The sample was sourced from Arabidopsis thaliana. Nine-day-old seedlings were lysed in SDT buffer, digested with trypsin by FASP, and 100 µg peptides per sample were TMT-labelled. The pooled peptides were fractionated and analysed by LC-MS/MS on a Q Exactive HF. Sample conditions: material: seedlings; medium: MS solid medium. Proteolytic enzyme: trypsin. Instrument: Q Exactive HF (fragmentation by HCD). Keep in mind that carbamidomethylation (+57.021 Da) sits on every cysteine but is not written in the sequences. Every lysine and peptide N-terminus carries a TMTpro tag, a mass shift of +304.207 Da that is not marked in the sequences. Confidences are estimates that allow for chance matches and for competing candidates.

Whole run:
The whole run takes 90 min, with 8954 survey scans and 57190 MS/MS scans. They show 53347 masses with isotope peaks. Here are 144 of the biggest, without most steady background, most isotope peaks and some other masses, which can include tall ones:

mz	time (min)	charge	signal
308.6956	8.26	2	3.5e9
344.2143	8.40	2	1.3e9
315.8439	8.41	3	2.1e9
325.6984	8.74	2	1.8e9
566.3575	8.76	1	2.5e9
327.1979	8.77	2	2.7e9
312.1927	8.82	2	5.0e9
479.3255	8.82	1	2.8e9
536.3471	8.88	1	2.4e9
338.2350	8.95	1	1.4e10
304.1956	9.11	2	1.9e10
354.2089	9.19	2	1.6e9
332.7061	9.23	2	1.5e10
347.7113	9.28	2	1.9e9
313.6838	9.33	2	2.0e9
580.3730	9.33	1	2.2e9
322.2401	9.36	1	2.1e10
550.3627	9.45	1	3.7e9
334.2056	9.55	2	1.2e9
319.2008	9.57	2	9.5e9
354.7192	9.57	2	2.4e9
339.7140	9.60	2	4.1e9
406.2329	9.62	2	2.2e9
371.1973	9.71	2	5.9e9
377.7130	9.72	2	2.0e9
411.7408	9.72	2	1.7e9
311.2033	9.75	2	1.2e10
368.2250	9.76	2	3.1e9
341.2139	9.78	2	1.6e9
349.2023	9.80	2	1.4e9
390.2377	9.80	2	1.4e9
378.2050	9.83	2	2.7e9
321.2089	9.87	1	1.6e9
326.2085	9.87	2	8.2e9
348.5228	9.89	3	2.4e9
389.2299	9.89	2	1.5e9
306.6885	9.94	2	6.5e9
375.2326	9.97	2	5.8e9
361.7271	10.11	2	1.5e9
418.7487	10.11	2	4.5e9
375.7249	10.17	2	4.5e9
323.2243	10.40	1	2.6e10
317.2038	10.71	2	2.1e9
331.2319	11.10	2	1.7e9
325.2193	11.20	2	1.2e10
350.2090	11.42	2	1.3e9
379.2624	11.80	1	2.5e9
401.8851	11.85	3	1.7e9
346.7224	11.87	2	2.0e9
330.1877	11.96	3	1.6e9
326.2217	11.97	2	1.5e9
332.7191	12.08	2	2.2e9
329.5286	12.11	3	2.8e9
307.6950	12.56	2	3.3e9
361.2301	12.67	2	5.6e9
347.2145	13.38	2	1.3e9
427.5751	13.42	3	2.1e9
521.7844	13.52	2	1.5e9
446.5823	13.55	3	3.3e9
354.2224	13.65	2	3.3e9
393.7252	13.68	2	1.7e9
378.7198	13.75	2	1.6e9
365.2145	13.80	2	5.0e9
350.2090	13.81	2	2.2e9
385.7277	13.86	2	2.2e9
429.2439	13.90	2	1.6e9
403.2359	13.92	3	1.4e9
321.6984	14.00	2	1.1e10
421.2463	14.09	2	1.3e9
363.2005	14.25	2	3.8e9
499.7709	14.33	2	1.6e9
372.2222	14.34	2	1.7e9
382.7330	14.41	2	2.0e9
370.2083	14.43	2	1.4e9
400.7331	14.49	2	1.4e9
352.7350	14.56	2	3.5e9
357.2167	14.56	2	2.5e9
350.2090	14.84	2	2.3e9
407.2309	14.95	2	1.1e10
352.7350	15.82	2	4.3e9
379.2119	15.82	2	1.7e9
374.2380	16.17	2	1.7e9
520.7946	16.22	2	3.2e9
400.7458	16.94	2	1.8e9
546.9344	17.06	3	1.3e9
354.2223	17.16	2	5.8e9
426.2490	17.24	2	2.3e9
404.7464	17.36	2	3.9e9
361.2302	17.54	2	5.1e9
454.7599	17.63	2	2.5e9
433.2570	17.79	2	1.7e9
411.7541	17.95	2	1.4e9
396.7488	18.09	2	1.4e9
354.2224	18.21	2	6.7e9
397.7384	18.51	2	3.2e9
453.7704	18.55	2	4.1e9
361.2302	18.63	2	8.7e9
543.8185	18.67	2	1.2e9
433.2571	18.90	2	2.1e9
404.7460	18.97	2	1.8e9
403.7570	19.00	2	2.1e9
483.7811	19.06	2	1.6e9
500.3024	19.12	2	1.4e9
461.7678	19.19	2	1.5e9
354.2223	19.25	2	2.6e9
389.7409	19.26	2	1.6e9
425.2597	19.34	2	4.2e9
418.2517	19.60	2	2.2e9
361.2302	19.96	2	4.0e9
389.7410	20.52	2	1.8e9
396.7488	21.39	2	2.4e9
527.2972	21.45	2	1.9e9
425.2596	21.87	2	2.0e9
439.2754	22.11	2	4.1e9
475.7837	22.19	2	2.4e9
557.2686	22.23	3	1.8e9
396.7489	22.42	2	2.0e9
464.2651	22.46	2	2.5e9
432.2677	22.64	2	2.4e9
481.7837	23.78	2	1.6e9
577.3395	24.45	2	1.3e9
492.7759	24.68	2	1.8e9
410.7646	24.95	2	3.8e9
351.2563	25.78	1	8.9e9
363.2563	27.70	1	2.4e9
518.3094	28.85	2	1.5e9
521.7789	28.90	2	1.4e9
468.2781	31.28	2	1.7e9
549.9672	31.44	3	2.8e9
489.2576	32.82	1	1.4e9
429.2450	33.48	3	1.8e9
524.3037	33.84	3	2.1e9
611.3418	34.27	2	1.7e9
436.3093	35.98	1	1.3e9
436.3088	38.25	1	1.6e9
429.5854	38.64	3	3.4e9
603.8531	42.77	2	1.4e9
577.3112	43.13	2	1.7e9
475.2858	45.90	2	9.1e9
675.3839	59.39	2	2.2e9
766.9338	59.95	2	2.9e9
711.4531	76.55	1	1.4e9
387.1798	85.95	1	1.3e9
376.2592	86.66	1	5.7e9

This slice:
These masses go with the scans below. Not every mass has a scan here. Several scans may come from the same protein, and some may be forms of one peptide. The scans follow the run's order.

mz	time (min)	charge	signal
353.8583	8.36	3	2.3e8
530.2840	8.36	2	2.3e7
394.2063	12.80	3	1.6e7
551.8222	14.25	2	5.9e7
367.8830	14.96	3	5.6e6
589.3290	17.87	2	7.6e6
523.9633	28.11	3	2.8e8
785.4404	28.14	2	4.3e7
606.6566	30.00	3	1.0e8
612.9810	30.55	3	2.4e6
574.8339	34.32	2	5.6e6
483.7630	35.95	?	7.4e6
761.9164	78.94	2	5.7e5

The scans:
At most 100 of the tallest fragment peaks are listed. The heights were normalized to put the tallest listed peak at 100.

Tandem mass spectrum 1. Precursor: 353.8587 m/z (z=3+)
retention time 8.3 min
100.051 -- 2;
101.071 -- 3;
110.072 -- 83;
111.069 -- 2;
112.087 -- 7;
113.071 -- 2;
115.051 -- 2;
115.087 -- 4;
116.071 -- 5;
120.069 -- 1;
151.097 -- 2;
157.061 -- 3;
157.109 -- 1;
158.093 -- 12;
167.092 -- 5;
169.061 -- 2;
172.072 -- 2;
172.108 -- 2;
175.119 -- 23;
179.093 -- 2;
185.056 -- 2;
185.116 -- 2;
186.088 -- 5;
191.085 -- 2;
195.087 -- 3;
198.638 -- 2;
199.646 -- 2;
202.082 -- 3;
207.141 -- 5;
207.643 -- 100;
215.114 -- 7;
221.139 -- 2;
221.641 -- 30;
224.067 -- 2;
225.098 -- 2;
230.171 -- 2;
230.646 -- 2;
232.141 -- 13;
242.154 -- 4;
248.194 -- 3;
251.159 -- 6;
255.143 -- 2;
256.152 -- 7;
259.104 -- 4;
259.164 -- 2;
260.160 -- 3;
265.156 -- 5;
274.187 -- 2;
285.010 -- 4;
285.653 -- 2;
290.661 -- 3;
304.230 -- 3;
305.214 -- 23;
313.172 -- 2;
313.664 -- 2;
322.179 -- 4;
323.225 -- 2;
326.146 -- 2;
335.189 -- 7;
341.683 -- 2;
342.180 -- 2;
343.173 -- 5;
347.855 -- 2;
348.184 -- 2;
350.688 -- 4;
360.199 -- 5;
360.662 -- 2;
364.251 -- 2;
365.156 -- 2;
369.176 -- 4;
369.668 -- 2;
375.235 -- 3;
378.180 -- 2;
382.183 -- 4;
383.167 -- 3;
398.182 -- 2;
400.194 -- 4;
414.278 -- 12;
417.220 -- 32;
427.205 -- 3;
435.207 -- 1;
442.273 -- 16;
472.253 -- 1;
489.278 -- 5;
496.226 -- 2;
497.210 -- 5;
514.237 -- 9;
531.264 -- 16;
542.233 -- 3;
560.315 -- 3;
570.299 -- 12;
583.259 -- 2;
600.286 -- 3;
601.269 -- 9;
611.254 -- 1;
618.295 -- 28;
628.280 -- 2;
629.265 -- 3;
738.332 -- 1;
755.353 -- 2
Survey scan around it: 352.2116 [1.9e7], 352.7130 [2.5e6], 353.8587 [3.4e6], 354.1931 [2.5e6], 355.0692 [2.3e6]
Likeliest peptide: HSNGQGR (prob. 0.99)
Annotated peaks:
- 175.119: y_1+
- 232.141: y_2+
- 360.199: y_3+
- 417.220: y_4+
- 531.264: y_5+
- 618.295: y_6+
- 442.273: b_1+
- 221.641: b_1++
- 265.156: b_2++
- 322.179: b_3++
- 350.688: b_4++
- 157.109: y_1-H2O+
- 158.093: y_1-NH3+
- 215.114: y_2-NH3+
- 343.173: y_3-NH3+
- 400.194: y_4-NH3+
- 514.237: y_5-NH3+
- 600.286: y_6-H2O+
- 601.269: y_6-NH3+
- 256.152: b_2-H2O++
- 313.172: b_3-H2O++
- 313.664: b_3-NH3++
- 341.683: b_4-H2O++
- 414.278: a_1+
- 347.855: p-H2O+++
- 348.184: p-NH3+++
- 172.072: int NG
- 186.088: int GQ
- 202.082: int SN
- 259.104: int SNG
- 101.071: imm Q
- 110.072: imm H
- 112.087: imm R-NH3
- 305.214: cleaved tag

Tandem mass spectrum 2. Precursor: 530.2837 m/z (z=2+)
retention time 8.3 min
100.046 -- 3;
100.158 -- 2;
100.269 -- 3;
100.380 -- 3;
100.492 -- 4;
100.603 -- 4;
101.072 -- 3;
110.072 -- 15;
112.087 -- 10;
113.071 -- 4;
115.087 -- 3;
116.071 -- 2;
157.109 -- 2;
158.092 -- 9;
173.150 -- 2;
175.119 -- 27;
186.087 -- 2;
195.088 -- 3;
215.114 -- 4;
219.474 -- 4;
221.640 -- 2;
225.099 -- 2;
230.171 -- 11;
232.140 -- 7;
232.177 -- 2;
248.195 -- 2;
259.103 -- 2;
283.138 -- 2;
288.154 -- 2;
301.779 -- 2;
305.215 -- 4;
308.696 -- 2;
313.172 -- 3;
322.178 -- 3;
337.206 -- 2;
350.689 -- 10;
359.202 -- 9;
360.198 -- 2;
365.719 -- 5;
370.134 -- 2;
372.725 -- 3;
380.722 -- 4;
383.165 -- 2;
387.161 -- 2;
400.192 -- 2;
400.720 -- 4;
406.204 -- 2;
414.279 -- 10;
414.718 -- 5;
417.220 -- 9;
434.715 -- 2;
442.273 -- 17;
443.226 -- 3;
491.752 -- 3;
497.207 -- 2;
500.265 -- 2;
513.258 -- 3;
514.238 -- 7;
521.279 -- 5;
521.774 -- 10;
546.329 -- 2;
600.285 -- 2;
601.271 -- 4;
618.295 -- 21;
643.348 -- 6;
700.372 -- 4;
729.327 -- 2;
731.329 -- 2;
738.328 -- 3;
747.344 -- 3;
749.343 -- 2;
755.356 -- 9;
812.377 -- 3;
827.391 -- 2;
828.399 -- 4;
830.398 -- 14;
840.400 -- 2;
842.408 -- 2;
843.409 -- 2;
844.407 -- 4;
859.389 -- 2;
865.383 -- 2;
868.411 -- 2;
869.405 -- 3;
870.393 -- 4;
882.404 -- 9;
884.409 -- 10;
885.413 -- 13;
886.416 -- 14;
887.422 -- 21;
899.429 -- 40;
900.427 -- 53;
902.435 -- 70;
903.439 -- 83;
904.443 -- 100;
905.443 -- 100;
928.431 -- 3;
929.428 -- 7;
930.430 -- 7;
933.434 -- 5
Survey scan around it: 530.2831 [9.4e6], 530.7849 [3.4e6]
Same neutral mass as scan 1, in a different charge state and at about the same time. The peaks in common include that scan's b_1+, b_4++, y_1+, y_2+, y_3+, y_4+ and y_6+.
Likeliest peptide: HSNGQGR (prob. 0.95)
Annotated peaks:
- 175.119: y_1+
- 232.140: y_2+
- 360.198: y_3+
- 417.220: y_4+
- 618.295: y_6+
- 442.273: b_1+
- 643.348: b_3+
- 700.372: b_4+
- 350.689: b_4++
- 414.718: b_5++
- 443.226: b_6++
- 157.109: y_1-H2O+
- 158.092: y_1-NH3+
- 215.114: y_2-NH3+
- 400.192: y_4-NH3+
- 514.238: y_5-NH3+
- 600.285: y_6-H2O+
- 601.271: y_6-NH3+
- 406.204: b_5-NH3++
- 434.715: b_6-NH3++
- 414.279: a_1+
- 521.279: p-H2O++
- 521.774: p-NH3++
- 101.072: imm Q
- 110.072: imm H
- 112.087: imm R-NH3
- 305.215: cleaved tag

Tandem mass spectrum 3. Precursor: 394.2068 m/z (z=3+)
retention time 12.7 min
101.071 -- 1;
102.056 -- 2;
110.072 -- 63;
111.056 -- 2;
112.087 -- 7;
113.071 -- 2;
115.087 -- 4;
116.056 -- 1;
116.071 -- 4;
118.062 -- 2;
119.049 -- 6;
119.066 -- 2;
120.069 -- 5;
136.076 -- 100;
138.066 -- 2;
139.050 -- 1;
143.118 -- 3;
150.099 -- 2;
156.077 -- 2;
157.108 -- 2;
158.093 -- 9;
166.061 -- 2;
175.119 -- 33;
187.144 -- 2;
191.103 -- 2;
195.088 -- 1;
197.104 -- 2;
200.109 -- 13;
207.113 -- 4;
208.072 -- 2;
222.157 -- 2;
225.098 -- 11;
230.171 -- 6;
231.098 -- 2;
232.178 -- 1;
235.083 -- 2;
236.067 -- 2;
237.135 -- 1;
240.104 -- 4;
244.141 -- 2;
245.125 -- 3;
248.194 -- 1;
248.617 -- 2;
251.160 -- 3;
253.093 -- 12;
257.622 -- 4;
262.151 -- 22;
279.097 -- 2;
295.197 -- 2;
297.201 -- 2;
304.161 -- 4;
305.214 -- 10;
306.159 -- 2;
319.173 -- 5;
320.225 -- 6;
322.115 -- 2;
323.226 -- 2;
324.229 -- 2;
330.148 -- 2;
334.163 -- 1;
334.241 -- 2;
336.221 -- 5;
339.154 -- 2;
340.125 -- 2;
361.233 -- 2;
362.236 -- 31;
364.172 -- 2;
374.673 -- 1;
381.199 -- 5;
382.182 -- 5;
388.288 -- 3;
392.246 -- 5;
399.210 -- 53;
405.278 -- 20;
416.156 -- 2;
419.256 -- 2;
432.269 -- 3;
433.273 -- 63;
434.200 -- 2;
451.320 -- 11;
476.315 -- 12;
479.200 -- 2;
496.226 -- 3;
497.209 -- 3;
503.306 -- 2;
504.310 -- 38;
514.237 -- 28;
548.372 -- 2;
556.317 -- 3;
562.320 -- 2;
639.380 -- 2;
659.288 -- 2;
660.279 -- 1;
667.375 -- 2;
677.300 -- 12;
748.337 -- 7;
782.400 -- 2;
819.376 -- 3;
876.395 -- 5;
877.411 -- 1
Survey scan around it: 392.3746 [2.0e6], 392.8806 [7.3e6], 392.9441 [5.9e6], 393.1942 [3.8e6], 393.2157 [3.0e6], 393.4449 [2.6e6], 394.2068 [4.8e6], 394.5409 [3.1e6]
Likeliest peptide: GAAYDHSR (prob. 0.99)
Annotated peaks:
- 175.119: y_1+
- 262.151: y_2+
- 399.210: y_3+
- 200.109: y_3++
- 514.237: y_4+
- 257.622: y_4++
- 677.300: y_5+
- 339.154: y_5++
- 748.337: y_6+
- 374.673: y_6++
- 819.376: y_7+
- 362.236: b_1+
- 433.273: b_2+
- 504.310: b_3+
- 667.375: b_4+
- 782.400: b_5+
- 157.108: y_1-H2O+
- 158.093: y_1-NH3+
- 244.141: y_2-H2O+
- 245.125: y_2-NH3+
- 381.199: y_3-H2O+
- 382.182: y_3-NH3+
- 191.103: y_3-H2O++
- 496.226: y_4-H2O+
- 497.209: y_4-NH3+
- 248.617: y_4-H2O++
- 659.288: y_5-H2O+
- 660.279: y_5-NH3+
- 330.148: y_5-H2O++
- 334.241: a_1+
- 405.278: a_2+
- 476.315: a_3+
- 639.380: a_4+
- 197.104: int HS-CO
- 225.098: int HS
- 253.093: int DH
- 279.097: int YD
- 322.115: int DHS-H2O
- 340.125: int DHS
- 416.156: int YDH
- 110.072: imm H
- 112.087: imm R-NH3
- 136.076: imm Y
- 305.214: cleaved tag

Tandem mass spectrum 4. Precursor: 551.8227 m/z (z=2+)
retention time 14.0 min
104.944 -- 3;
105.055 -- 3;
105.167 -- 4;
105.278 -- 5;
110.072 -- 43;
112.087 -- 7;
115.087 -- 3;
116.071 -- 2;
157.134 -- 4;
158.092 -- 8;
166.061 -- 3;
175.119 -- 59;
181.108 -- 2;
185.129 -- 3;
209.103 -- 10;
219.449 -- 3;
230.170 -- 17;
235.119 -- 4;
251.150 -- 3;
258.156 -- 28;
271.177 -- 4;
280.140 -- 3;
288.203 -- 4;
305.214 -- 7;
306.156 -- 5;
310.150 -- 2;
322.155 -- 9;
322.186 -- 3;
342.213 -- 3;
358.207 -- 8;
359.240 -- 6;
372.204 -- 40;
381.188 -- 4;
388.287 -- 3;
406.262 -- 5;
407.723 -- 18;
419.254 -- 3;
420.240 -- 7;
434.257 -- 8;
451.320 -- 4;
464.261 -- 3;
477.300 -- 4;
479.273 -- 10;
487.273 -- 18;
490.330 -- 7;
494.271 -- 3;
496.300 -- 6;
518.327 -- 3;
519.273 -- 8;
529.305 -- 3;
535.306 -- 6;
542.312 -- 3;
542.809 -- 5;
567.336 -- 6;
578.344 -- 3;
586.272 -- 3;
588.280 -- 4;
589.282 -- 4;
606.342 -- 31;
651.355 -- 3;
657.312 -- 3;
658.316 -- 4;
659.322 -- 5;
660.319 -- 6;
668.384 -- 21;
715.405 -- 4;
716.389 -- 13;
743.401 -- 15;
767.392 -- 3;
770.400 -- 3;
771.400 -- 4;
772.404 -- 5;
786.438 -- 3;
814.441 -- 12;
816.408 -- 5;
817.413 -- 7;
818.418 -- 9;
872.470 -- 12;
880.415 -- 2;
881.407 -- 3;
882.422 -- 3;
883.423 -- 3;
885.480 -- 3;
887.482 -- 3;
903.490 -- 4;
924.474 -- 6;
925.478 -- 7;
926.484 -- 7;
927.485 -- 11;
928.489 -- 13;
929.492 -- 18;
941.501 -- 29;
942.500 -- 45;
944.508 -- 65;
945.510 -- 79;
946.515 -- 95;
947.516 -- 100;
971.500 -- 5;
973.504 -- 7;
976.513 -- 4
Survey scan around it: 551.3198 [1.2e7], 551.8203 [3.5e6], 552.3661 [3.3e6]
Likeliest peptide: ETAHAIR at M+1 (prob. 0.99)
Annotated peaks:
- 175.119: y_1+
- 288.203: y_2+
- 359.240: y_3+
- 496.300: y_4+
- 567.336: y_5+
- 668.384: y_6+
- 434.257: b_1+
- 535.306: b_2+
- 606.342: b_3+
- 743.401: b_4+
- 372.204: b_4++
- 814.441: b_5+
- 407.723: b_5++
- 464.261: b_6++
- 158.092: y_1-NH3+
- 271.177: y_2-NH3+
- 342.213: y_3-NH3+
- 479.273: y_4-NH3+
- 651.355: y_6-NH3+
- 406.262: a_1+
- 578.344: a_3+
- 715.405: a_4+
- 786.438: a_5+
- 542.312: p-H2O++
- 542.809: p-NH3++
- 280.140: int AHA
- 310.150: int TAH
- 322.186: int HAI
- 381.188: int TAHA
- 110.072: imm H
- 112.087: imm R-NH3
- 305.214: cleaved tag

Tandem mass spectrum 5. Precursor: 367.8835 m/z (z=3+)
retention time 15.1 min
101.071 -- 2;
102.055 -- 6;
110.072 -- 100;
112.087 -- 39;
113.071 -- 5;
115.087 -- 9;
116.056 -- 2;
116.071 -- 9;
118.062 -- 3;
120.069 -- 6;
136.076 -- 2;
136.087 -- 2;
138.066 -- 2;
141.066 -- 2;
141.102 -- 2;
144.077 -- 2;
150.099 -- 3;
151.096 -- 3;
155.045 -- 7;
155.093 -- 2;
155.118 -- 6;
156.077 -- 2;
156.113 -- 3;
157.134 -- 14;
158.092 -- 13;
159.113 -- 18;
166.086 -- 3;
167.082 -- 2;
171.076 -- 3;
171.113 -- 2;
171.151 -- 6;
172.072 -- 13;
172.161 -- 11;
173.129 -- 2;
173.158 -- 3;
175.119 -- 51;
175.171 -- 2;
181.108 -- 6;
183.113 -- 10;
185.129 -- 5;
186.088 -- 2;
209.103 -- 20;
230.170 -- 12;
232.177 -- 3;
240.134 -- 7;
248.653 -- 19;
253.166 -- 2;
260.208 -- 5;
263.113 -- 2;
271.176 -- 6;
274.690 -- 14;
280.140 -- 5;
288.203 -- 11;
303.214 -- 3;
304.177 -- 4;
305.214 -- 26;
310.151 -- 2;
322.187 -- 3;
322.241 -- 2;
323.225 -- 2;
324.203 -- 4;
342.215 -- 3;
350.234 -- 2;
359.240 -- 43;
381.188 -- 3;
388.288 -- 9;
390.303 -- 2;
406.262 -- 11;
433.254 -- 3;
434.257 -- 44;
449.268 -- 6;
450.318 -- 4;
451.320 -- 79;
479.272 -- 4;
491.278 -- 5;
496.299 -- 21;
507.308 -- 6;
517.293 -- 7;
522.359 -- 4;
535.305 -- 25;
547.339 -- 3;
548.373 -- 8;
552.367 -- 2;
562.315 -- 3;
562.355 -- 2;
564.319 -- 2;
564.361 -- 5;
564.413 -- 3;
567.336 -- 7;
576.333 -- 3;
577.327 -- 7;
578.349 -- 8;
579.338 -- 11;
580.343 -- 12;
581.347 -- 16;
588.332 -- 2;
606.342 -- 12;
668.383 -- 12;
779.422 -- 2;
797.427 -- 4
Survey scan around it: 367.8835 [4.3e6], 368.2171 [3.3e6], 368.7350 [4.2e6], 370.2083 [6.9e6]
Likeliest peptide: ETAHAIR (prob. 0.99)
Annotated peaks:
- 175.119: y_1+
- 288.203: y_2+
- 359.240: y_3+
- 496.299: y_4+
- 248.653: y_4++
- 567.336: y_5+
- 668.383: y_6+
- 434.257: b_1+
- 535.305: b_2+
- 606.342: b_3+
- 158.092: y_1-NH3+
- 271.176: y_2-NH3+
- 342.215: y_3-NH3+
- 479.272: y_4-NH3+
- 517.293: b_2-H2O+
- 588.332: b_3-H2O+
- 406.262: a_1+
- 507.308: a_2+
- 578.349: a_3+
- 157.134: int AI-CO
- 181.108: int AH-CO
- 185.129: int AI
- 209.103: int AH
- 280.140: int AHA
- 310.151: int TAH
- 322.187: int HAI
- 381.188: int TAHA
- 102.055: imm E
- 110.072: imm H
- 112.087: imm R-NH3
- 305.214: cleaved tag

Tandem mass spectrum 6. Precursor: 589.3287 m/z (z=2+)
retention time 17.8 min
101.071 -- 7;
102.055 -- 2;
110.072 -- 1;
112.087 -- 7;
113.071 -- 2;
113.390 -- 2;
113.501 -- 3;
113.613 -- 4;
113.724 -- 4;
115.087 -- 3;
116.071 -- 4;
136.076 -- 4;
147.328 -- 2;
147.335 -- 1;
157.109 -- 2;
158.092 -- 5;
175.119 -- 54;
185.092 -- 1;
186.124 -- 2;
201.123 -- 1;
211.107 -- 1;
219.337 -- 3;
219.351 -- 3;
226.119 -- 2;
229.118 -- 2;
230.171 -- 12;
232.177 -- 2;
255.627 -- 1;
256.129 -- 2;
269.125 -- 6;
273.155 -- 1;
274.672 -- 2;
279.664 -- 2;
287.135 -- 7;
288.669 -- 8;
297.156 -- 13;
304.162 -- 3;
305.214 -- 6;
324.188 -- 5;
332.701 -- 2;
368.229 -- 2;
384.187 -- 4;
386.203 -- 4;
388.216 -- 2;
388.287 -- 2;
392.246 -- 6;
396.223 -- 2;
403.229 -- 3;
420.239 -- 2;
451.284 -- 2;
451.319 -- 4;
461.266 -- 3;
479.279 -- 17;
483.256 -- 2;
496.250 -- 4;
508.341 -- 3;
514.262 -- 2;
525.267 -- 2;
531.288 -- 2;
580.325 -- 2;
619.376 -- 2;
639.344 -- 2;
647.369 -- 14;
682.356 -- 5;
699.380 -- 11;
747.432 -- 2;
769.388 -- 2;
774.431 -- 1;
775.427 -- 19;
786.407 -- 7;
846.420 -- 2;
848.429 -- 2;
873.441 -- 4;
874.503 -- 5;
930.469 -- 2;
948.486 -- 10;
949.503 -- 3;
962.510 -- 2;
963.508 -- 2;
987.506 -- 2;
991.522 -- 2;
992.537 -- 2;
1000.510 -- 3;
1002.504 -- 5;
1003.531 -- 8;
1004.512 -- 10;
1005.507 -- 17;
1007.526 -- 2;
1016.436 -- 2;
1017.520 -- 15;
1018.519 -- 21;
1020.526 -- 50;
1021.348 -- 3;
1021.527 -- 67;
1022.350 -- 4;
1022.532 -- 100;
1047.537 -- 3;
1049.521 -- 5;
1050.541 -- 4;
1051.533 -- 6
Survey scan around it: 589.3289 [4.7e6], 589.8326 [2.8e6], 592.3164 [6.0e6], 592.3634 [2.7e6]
Likeliest peptide: SSPAQVER (prob. 0.99)
Annotated peaks:
- 175.119: y_1+
- 304.162: y_2+
- 403.229: y_3+
- 531.288: y_4+
- 699.380: y_6+
- 786.407: y_7+
- 392.246: b_1+
- 479.279: b_2+
- 647.369: b_4+
- 775.427: b_5+
- 874.503: b_6+
- 1003.531: b_7+
- 157.109: y_1-H2O+
- 158.092: y_1-NH3+
- 287.135: y_2-NH3+
- 386.203: y_3-NH3+
- 514.262: y_4-NH3+
- 682.356: y_6-NH3+
- 769.388: y_7-NH3+
- 461.266: b_2-H2O+
- 451.284: a_2+
- 619.376: a_4+
- 747.432: a_5+
- 580.325: p-H2O++
- 256.129: int SPA
- 297.156: int PAQ
- 384.187: int SPAQ
- 396.223: int PAQV
- 525.267: int PAQVE
- 101.071: imm Q
- 102.055: imm E
- 112.087: imm R-NH3
- 305.214: cleaved tag

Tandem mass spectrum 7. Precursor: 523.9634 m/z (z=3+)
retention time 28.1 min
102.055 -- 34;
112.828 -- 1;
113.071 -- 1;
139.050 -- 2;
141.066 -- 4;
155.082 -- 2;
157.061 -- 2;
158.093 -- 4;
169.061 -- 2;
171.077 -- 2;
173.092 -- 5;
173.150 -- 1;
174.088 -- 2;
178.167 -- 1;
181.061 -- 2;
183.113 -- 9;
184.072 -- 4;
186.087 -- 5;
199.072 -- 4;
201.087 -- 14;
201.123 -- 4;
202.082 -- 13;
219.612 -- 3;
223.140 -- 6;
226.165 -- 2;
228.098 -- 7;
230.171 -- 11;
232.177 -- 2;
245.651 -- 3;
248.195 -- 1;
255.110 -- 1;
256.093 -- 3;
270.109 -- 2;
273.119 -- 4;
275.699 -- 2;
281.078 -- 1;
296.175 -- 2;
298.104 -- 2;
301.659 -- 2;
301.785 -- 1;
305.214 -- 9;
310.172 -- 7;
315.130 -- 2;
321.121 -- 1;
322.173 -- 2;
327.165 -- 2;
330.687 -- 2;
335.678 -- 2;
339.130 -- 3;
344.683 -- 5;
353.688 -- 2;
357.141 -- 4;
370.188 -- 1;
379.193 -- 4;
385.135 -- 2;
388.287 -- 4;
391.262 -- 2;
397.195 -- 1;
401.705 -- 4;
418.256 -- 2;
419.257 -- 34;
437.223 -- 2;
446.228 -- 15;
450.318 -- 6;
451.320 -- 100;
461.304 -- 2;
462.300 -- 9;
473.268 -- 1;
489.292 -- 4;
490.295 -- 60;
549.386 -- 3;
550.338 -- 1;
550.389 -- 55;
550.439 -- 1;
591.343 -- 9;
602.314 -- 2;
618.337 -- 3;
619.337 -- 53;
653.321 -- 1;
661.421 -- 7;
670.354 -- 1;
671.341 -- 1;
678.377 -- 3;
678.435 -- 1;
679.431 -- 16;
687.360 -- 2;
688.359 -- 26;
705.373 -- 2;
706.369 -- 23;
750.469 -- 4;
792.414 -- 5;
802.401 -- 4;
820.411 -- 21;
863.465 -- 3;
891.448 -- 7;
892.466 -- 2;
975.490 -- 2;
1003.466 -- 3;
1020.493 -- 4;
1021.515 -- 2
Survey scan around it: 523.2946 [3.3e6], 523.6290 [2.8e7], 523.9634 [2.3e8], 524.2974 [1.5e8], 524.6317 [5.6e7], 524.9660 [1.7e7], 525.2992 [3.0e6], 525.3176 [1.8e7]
Likeliest peptide: NAESNAEVK (prob. 0.99)
Annotated peaks:
- 451.320: y_1+
- 226.165: y_1++
- 550.389: y_2+
- 275.699: y_2++
- 679.431: y_3+
- 750.469: y_4+
- 419.257: b_1+
- 490.295: b_2+
- 619.337: b_3+
- 706.369: b_4+
- 820.411: b_5+
- 891.448: b_6+
- 1020.493: b_7+
- 661.421: y_3-H2O+
- 473.268: b_2-NH3+
- 602.314: b_3-NH3+
- 688.359: b_4-H2O+
- 802.401: b_5-H2O+
- 1003.466: b_7-NH3+
- 391.262: a_1+
- 462.300: a_2+
- 591.343: a_3+
- 678.377: a_4+
- 792.414: a_5+
- 158.093: int NA-CO
- 173.092: int AE-CO
- 174.088: int SN-CO
- 184.072: int SN-H2O
- 186.087: int NA
- 201.087: int AE
- 202.082: int SN
- 255.110: int SNA-H2O
- 273.119: int SNA
- 315.130: int NAE
- 102.055: imm E
- 305.214: cleaved tag

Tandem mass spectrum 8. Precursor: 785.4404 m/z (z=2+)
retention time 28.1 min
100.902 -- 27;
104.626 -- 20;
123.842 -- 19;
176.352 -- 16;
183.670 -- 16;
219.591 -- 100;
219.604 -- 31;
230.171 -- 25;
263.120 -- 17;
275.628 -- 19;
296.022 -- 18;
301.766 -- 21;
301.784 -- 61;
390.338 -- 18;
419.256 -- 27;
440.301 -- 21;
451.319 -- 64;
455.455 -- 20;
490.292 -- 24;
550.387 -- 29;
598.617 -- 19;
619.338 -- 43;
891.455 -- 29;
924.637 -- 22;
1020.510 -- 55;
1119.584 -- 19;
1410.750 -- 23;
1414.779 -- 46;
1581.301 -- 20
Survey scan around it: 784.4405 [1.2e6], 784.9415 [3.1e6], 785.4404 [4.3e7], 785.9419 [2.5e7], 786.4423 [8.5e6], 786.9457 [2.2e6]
The same neutral mass as scan 7, at another charge and at about the same time. Recurring here: that scan's b_1+, b_2+, b_3+, b_6+, b_7+, y_1+ and y_2+.
Likeliest peptide: NAESNAEVK (prob. 0.99)
Annotated peaks:
- 451.319: y_1+
- 550.387: y_2+
- 419.256: b_1+
- 490.292: b_2+
- 619.338: b_3+
- 891.455: b_6+
- 1020.510: b_7+

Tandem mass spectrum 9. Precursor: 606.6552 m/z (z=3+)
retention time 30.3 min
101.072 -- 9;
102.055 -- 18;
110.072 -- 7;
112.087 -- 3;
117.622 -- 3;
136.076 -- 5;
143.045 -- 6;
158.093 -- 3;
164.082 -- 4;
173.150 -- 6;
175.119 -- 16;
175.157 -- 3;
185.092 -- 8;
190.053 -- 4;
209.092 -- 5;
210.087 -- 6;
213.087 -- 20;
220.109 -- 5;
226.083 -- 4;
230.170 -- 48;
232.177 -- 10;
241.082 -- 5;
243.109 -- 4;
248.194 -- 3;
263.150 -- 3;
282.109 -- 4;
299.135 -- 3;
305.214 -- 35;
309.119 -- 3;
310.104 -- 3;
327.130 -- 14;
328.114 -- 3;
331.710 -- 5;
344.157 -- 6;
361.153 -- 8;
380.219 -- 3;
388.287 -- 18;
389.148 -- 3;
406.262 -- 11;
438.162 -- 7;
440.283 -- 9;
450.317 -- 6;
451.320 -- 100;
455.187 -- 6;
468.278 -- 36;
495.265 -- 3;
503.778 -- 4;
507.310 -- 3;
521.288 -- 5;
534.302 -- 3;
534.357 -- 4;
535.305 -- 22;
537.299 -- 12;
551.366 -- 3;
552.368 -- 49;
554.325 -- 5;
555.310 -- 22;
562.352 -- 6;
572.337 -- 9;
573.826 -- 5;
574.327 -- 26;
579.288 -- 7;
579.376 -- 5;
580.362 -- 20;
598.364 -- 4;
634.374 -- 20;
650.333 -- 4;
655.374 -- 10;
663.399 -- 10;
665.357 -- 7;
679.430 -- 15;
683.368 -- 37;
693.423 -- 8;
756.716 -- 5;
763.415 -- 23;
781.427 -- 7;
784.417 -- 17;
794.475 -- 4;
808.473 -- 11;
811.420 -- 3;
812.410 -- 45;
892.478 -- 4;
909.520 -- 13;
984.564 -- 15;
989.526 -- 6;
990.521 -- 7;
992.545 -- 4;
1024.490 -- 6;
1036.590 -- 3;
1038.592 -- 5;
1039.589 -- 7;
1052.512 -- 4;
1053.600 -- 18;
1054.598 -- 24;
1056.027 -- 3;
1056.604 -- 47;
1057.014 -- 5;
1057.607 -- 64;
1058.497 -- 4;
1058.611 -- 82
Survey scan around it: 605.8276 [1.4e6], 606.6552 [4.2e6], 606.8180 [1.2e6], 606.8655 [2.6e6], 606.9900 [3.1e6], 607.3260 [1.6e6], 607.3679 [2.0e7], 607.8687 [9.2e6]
Likeliest peptide: YSQEPDNQTK (prob. 0.99)
Annotated peaks:
- 451.320: y_1+
- 552.368: y_2+
- 794.475: y_4+
- 503.778: y_6++
- 468.278: b_1+
- 555.310: b_2+
- 683.368: b_3+
- 812.410: b_4+
- 1024.490: b_6+
- 534.357: y_2-H2O+
- 663.399: y_3-NH3+
- 331.710: y_3-H2O++
- 989.526: y_6-NH3+
- 495.265: y_6-NH3++
- 537.299: b_2-H2O+
- 665.357: b_3-H2O+
- 440.283: a_1+
- 655.374: a_3+
- 784.417: a_4+
- 327.130: int PDN
- 344.157: int NQT
- 455.187: int PDNQ
- 101.072: imm Q
- 102.055: imm E
- 136.076: imm Y
- 305.214: cleaved tag

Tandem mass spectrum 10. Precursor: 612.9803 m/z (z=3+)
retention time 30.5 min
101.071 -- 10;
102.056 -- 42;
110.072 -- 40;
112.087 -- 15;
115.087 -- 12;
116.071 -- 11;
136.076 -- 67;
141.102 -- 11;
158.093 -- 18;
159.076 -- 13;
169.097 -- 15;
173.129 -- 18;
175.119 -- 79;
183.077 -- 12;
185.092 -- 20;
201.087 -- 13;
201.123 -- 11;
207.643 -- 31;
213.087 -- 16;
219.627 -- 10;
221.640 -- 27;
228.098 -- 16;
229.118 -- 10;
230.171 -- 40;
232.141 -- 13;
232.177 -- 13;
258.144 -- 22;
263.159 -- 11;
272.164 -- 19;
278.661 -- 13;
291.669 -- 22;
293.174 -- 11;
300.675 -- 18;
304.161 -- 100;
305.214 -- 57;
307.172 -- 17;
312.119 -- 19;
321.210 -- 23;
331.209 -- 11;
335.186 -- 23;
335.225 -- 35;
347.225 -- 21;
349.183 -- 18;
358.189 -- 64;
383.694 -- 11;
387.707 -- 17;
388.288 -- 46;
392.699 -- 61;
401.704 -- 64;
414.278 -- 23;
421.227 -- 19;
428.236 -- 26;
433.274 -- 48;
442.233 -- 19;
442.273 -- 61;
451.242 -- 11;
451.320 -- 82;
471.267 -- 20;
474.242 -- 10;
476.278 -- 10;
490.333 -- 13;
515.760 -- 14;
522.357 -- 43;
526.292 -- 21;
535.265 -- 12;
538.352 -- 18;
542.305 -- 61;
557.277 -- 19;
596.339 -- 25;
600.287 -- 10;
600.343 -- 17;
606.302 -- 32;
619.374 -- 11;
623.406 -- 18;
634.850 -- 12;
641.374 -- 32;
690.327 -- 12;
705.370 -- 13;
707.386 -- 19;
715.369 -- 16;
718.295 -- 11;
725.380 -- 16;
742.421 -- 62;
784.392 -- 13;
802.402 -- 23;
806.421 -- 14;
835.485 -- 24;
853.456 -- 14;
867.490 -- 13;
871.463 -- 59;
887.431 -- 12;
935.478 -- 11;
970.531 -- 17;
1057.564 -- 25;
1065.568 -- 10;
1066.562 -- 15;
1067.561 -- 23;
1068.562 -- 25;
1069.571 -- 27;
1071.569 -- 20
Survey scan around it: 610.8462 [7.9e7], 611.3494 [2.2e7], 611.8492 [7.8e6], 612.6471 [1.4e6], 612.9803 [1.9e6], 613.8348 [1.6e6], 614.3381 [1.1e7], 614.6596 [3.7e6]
Likeliest peptide: HTGN(+0.98)SVETVANVM(+15.99)R at M+1 (prob. 0.90)
Annotated peaks:
- 175.119: y_1+
- 421.227: y_3+
- 535.265: y_4+
- 606.302: y_5+
- 705.370: y_6+
- 806.421: y_7+
- 442.273: b_1+
- 221.640: b_1++
- 272.164: b_2++
- 600.343: b_3+
- 300.675: b_3++
- 715.369: b_4+
- 358.189: b_4++
- 802.402: b_5+
- 401.704: b_5++
- 451.242: b_6++
- 515.760: b_7++
- 158.093: y_1-NH3+
- 471.267: y_4-CH4SO+
- 542.305: y_5-CH4SO+
- 641.374: y_6-CH4SO+
- 742.421: y_7-CH4SO+
- 871.463: y_8-CH4SO+
- 970.531: y_9-CH4SO+
- 1057.564: y_10-CH4SO+
- 263.159: b_2-H2O++
- 291.669: b_3-H2O++
- 349.183: b_4-H2O++
- 784.392: b_5-H2O+
- 392.699: b_5-H2O++
- 442.233: b_6-H2O++
- 557.277: b_8-H2O++
- 414.278: a_1+
- 102.056: imm E
- 110.072: imm H
- 112.087: imm R-NH3
- 305.214: cleaved tag

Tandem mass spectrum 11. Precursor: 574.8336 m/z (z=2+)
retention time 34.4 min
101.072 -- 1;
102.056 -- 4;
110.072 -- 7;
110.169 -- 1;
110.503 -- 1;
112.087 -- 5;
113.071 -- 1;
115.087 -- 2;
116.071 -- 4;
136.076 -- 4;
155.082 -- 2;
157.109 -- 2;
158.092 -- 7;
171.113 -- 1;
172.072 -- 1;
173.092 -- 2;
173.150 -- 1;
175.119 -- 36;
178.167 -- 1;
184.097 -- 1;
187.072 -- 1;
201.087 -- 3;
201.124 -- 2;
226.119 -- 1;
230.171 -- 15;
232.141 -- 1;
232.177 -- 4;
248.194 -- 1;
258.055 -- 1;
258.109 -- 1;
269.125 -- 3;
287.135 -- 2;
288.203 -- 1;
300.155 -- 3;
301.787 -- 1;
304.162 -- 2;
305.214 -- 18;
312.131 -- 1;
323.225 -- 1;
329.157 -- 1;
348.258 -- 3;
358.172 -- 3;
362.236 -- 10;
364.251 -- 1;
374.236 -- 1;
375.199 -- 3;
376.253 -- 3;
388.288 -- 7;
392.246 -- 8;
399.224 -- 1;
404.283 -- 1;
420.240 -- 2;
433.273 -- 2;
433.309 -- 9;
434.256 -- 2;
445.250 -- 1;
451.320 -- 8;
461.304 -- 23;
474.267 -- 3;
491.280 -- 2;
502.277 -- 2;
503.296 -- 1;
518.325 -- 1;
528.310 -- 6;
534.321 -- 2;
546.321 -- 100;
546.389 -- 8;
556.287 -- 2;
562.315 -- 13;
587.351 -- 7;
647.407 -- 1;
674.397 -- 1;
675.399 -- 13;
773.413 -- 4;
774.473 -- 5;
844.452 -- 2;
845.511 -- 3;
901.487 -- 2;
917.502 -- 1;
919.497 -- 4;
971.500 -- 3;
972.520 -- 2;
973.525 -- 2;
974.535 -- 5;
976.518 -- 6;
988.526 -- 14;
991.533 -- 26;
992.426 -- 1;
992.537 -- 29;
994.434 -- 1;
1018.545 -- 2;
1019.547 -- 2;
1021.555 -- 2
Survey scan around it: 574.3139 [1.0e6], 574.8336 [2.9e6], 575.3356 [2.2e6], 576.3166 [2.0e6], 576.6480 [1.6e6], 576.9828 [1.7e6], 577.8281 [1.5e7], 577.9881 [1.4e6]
Likeliest peptide: AGEIVAER (prob. 0.99)
Annotated peaks:
- 175.119: y_1+
- 304.162: y_2+
- 375.199: y_3+
- 474.267: y_4+
- 587.351: y_5+
- 773.413: y_7+
- 376.253: b_1+
- 433.273: b_2+
- 562.315: b_3+
- 675.399: b_4+
- 774.473: b_5+
- 845.511: b_6+
- 157.109: y_1-H2O+
- 158.092: y_1-NH3+
- 287.135: y_2-NH3+
- 358.172: y_3-NH3+
- 348.258: a_1+
- 534.321: a_3+
- 647.407: a_4+
- 300.155: int GEI
- 399.224: int GEIV
- 102.056: imm E
- 112.087: imm R-NH3
- 305.214: cleaved tag

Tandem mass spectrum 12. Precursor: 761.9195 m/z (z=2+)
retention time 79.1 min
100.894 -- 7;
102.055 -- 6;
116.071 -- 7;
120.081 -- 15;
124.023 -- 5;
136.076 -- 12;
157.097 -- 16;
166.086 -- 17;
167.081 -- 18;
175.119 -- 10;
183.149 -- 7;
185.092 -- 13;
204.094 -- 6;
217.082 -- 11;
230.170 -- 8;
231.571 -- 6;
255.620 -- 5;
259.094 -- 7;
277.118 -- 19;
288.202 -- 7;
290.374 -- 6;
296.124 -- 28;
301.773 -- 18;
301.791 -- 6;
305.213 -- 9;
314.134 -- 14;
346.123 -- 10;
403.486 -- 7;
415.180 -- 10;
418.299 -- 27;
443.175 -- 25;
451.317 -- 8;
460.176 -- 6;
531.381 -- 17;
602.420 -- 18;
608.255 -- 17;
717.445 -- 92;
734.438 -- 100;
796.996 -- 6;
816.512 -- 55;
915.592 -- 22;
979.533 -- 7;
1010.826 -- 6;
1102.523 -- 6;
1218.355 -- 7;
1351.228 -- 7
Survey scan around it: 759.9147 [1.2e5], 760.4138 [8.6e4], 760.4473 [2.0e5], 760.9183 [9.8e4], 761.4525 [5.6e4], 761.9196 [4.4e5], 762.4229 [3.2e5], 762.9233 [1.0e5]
Likeliest peptide: IIADVVPSEEF (prob. 0.99)
Annotated peaks:
- 166.086: y_1+
- 608.255: y_5+
- 418.299: b_1+
- 531.381: b_2+
- 602.420: b_3+
- 717.445: b_4+
- 816.512: b_5+
- 277.118: y_2-H2O+
- 157.097: int PS-CO
- 167.081: int PS-H2O
- 185.092: int PS
- 217.082: int SE
- 259.094: int EE
- 296.124: int PSE-H2O
- 314.134: int PSE
- 346.123: int SEE
- 443.175: int PSEE
- 102.055: imm E
- 120.081: imm F
- 305.213: cleaved tag

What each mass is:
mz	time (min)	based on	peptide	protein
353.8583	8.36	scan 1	HSNGQGR	RPL17B (or a close relative)
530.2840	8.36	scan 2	HSNGQGR	RPL17B (or a close relative)
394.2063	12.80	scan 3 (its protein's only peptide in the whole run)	GAAYDHSR	Glycine-rich protein (Q9SV88) (rests on one peptide)
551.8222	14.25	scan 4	ETAHAIR at M+1	RPL17B (or a close relative)
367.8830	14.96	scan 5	ETAHAIR	RPL17B (or a close relative)
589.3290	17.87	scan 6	SSPAQVER	CLPR3
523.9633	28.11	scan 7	NAESNAEVK	RPL17B (or a close relative)
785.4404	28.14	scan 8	NAESNAEVK	RPL17B (or a close relative)
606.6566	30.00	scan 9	YSQEPDNQTK	RPL17B
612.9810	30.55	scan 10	HTGN(+0.98)SVETVANVM(+15.99)R at M+1	CLPR3
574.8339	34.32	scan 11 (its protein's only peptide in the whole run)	AGEIVAER	CRR41 (rests on one peptide)
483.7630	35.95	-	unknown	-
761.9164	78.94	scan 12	IIADVVPSEEF	CLPR3

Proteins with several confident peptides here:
- Scans 1, 2, 4, 5, 7, 8 and 9: 4 peptides of Large ribosomal subunit protein uL22y (RPL17B, P51413). These scans cover residues 4-13, 31-37, 77-83 and 98-106 of its 175 residues. 3 of the peptides could also come from a close relative.
- Scans 6, 10 and 12: 3 peptides of ATP-dependent Clp protease proteolytic subunit-related protein 3, chloroplastic (CLPR3, Q8L770). These scans cover residues 99-106, 270-283 and 310-320 of its 330 residues.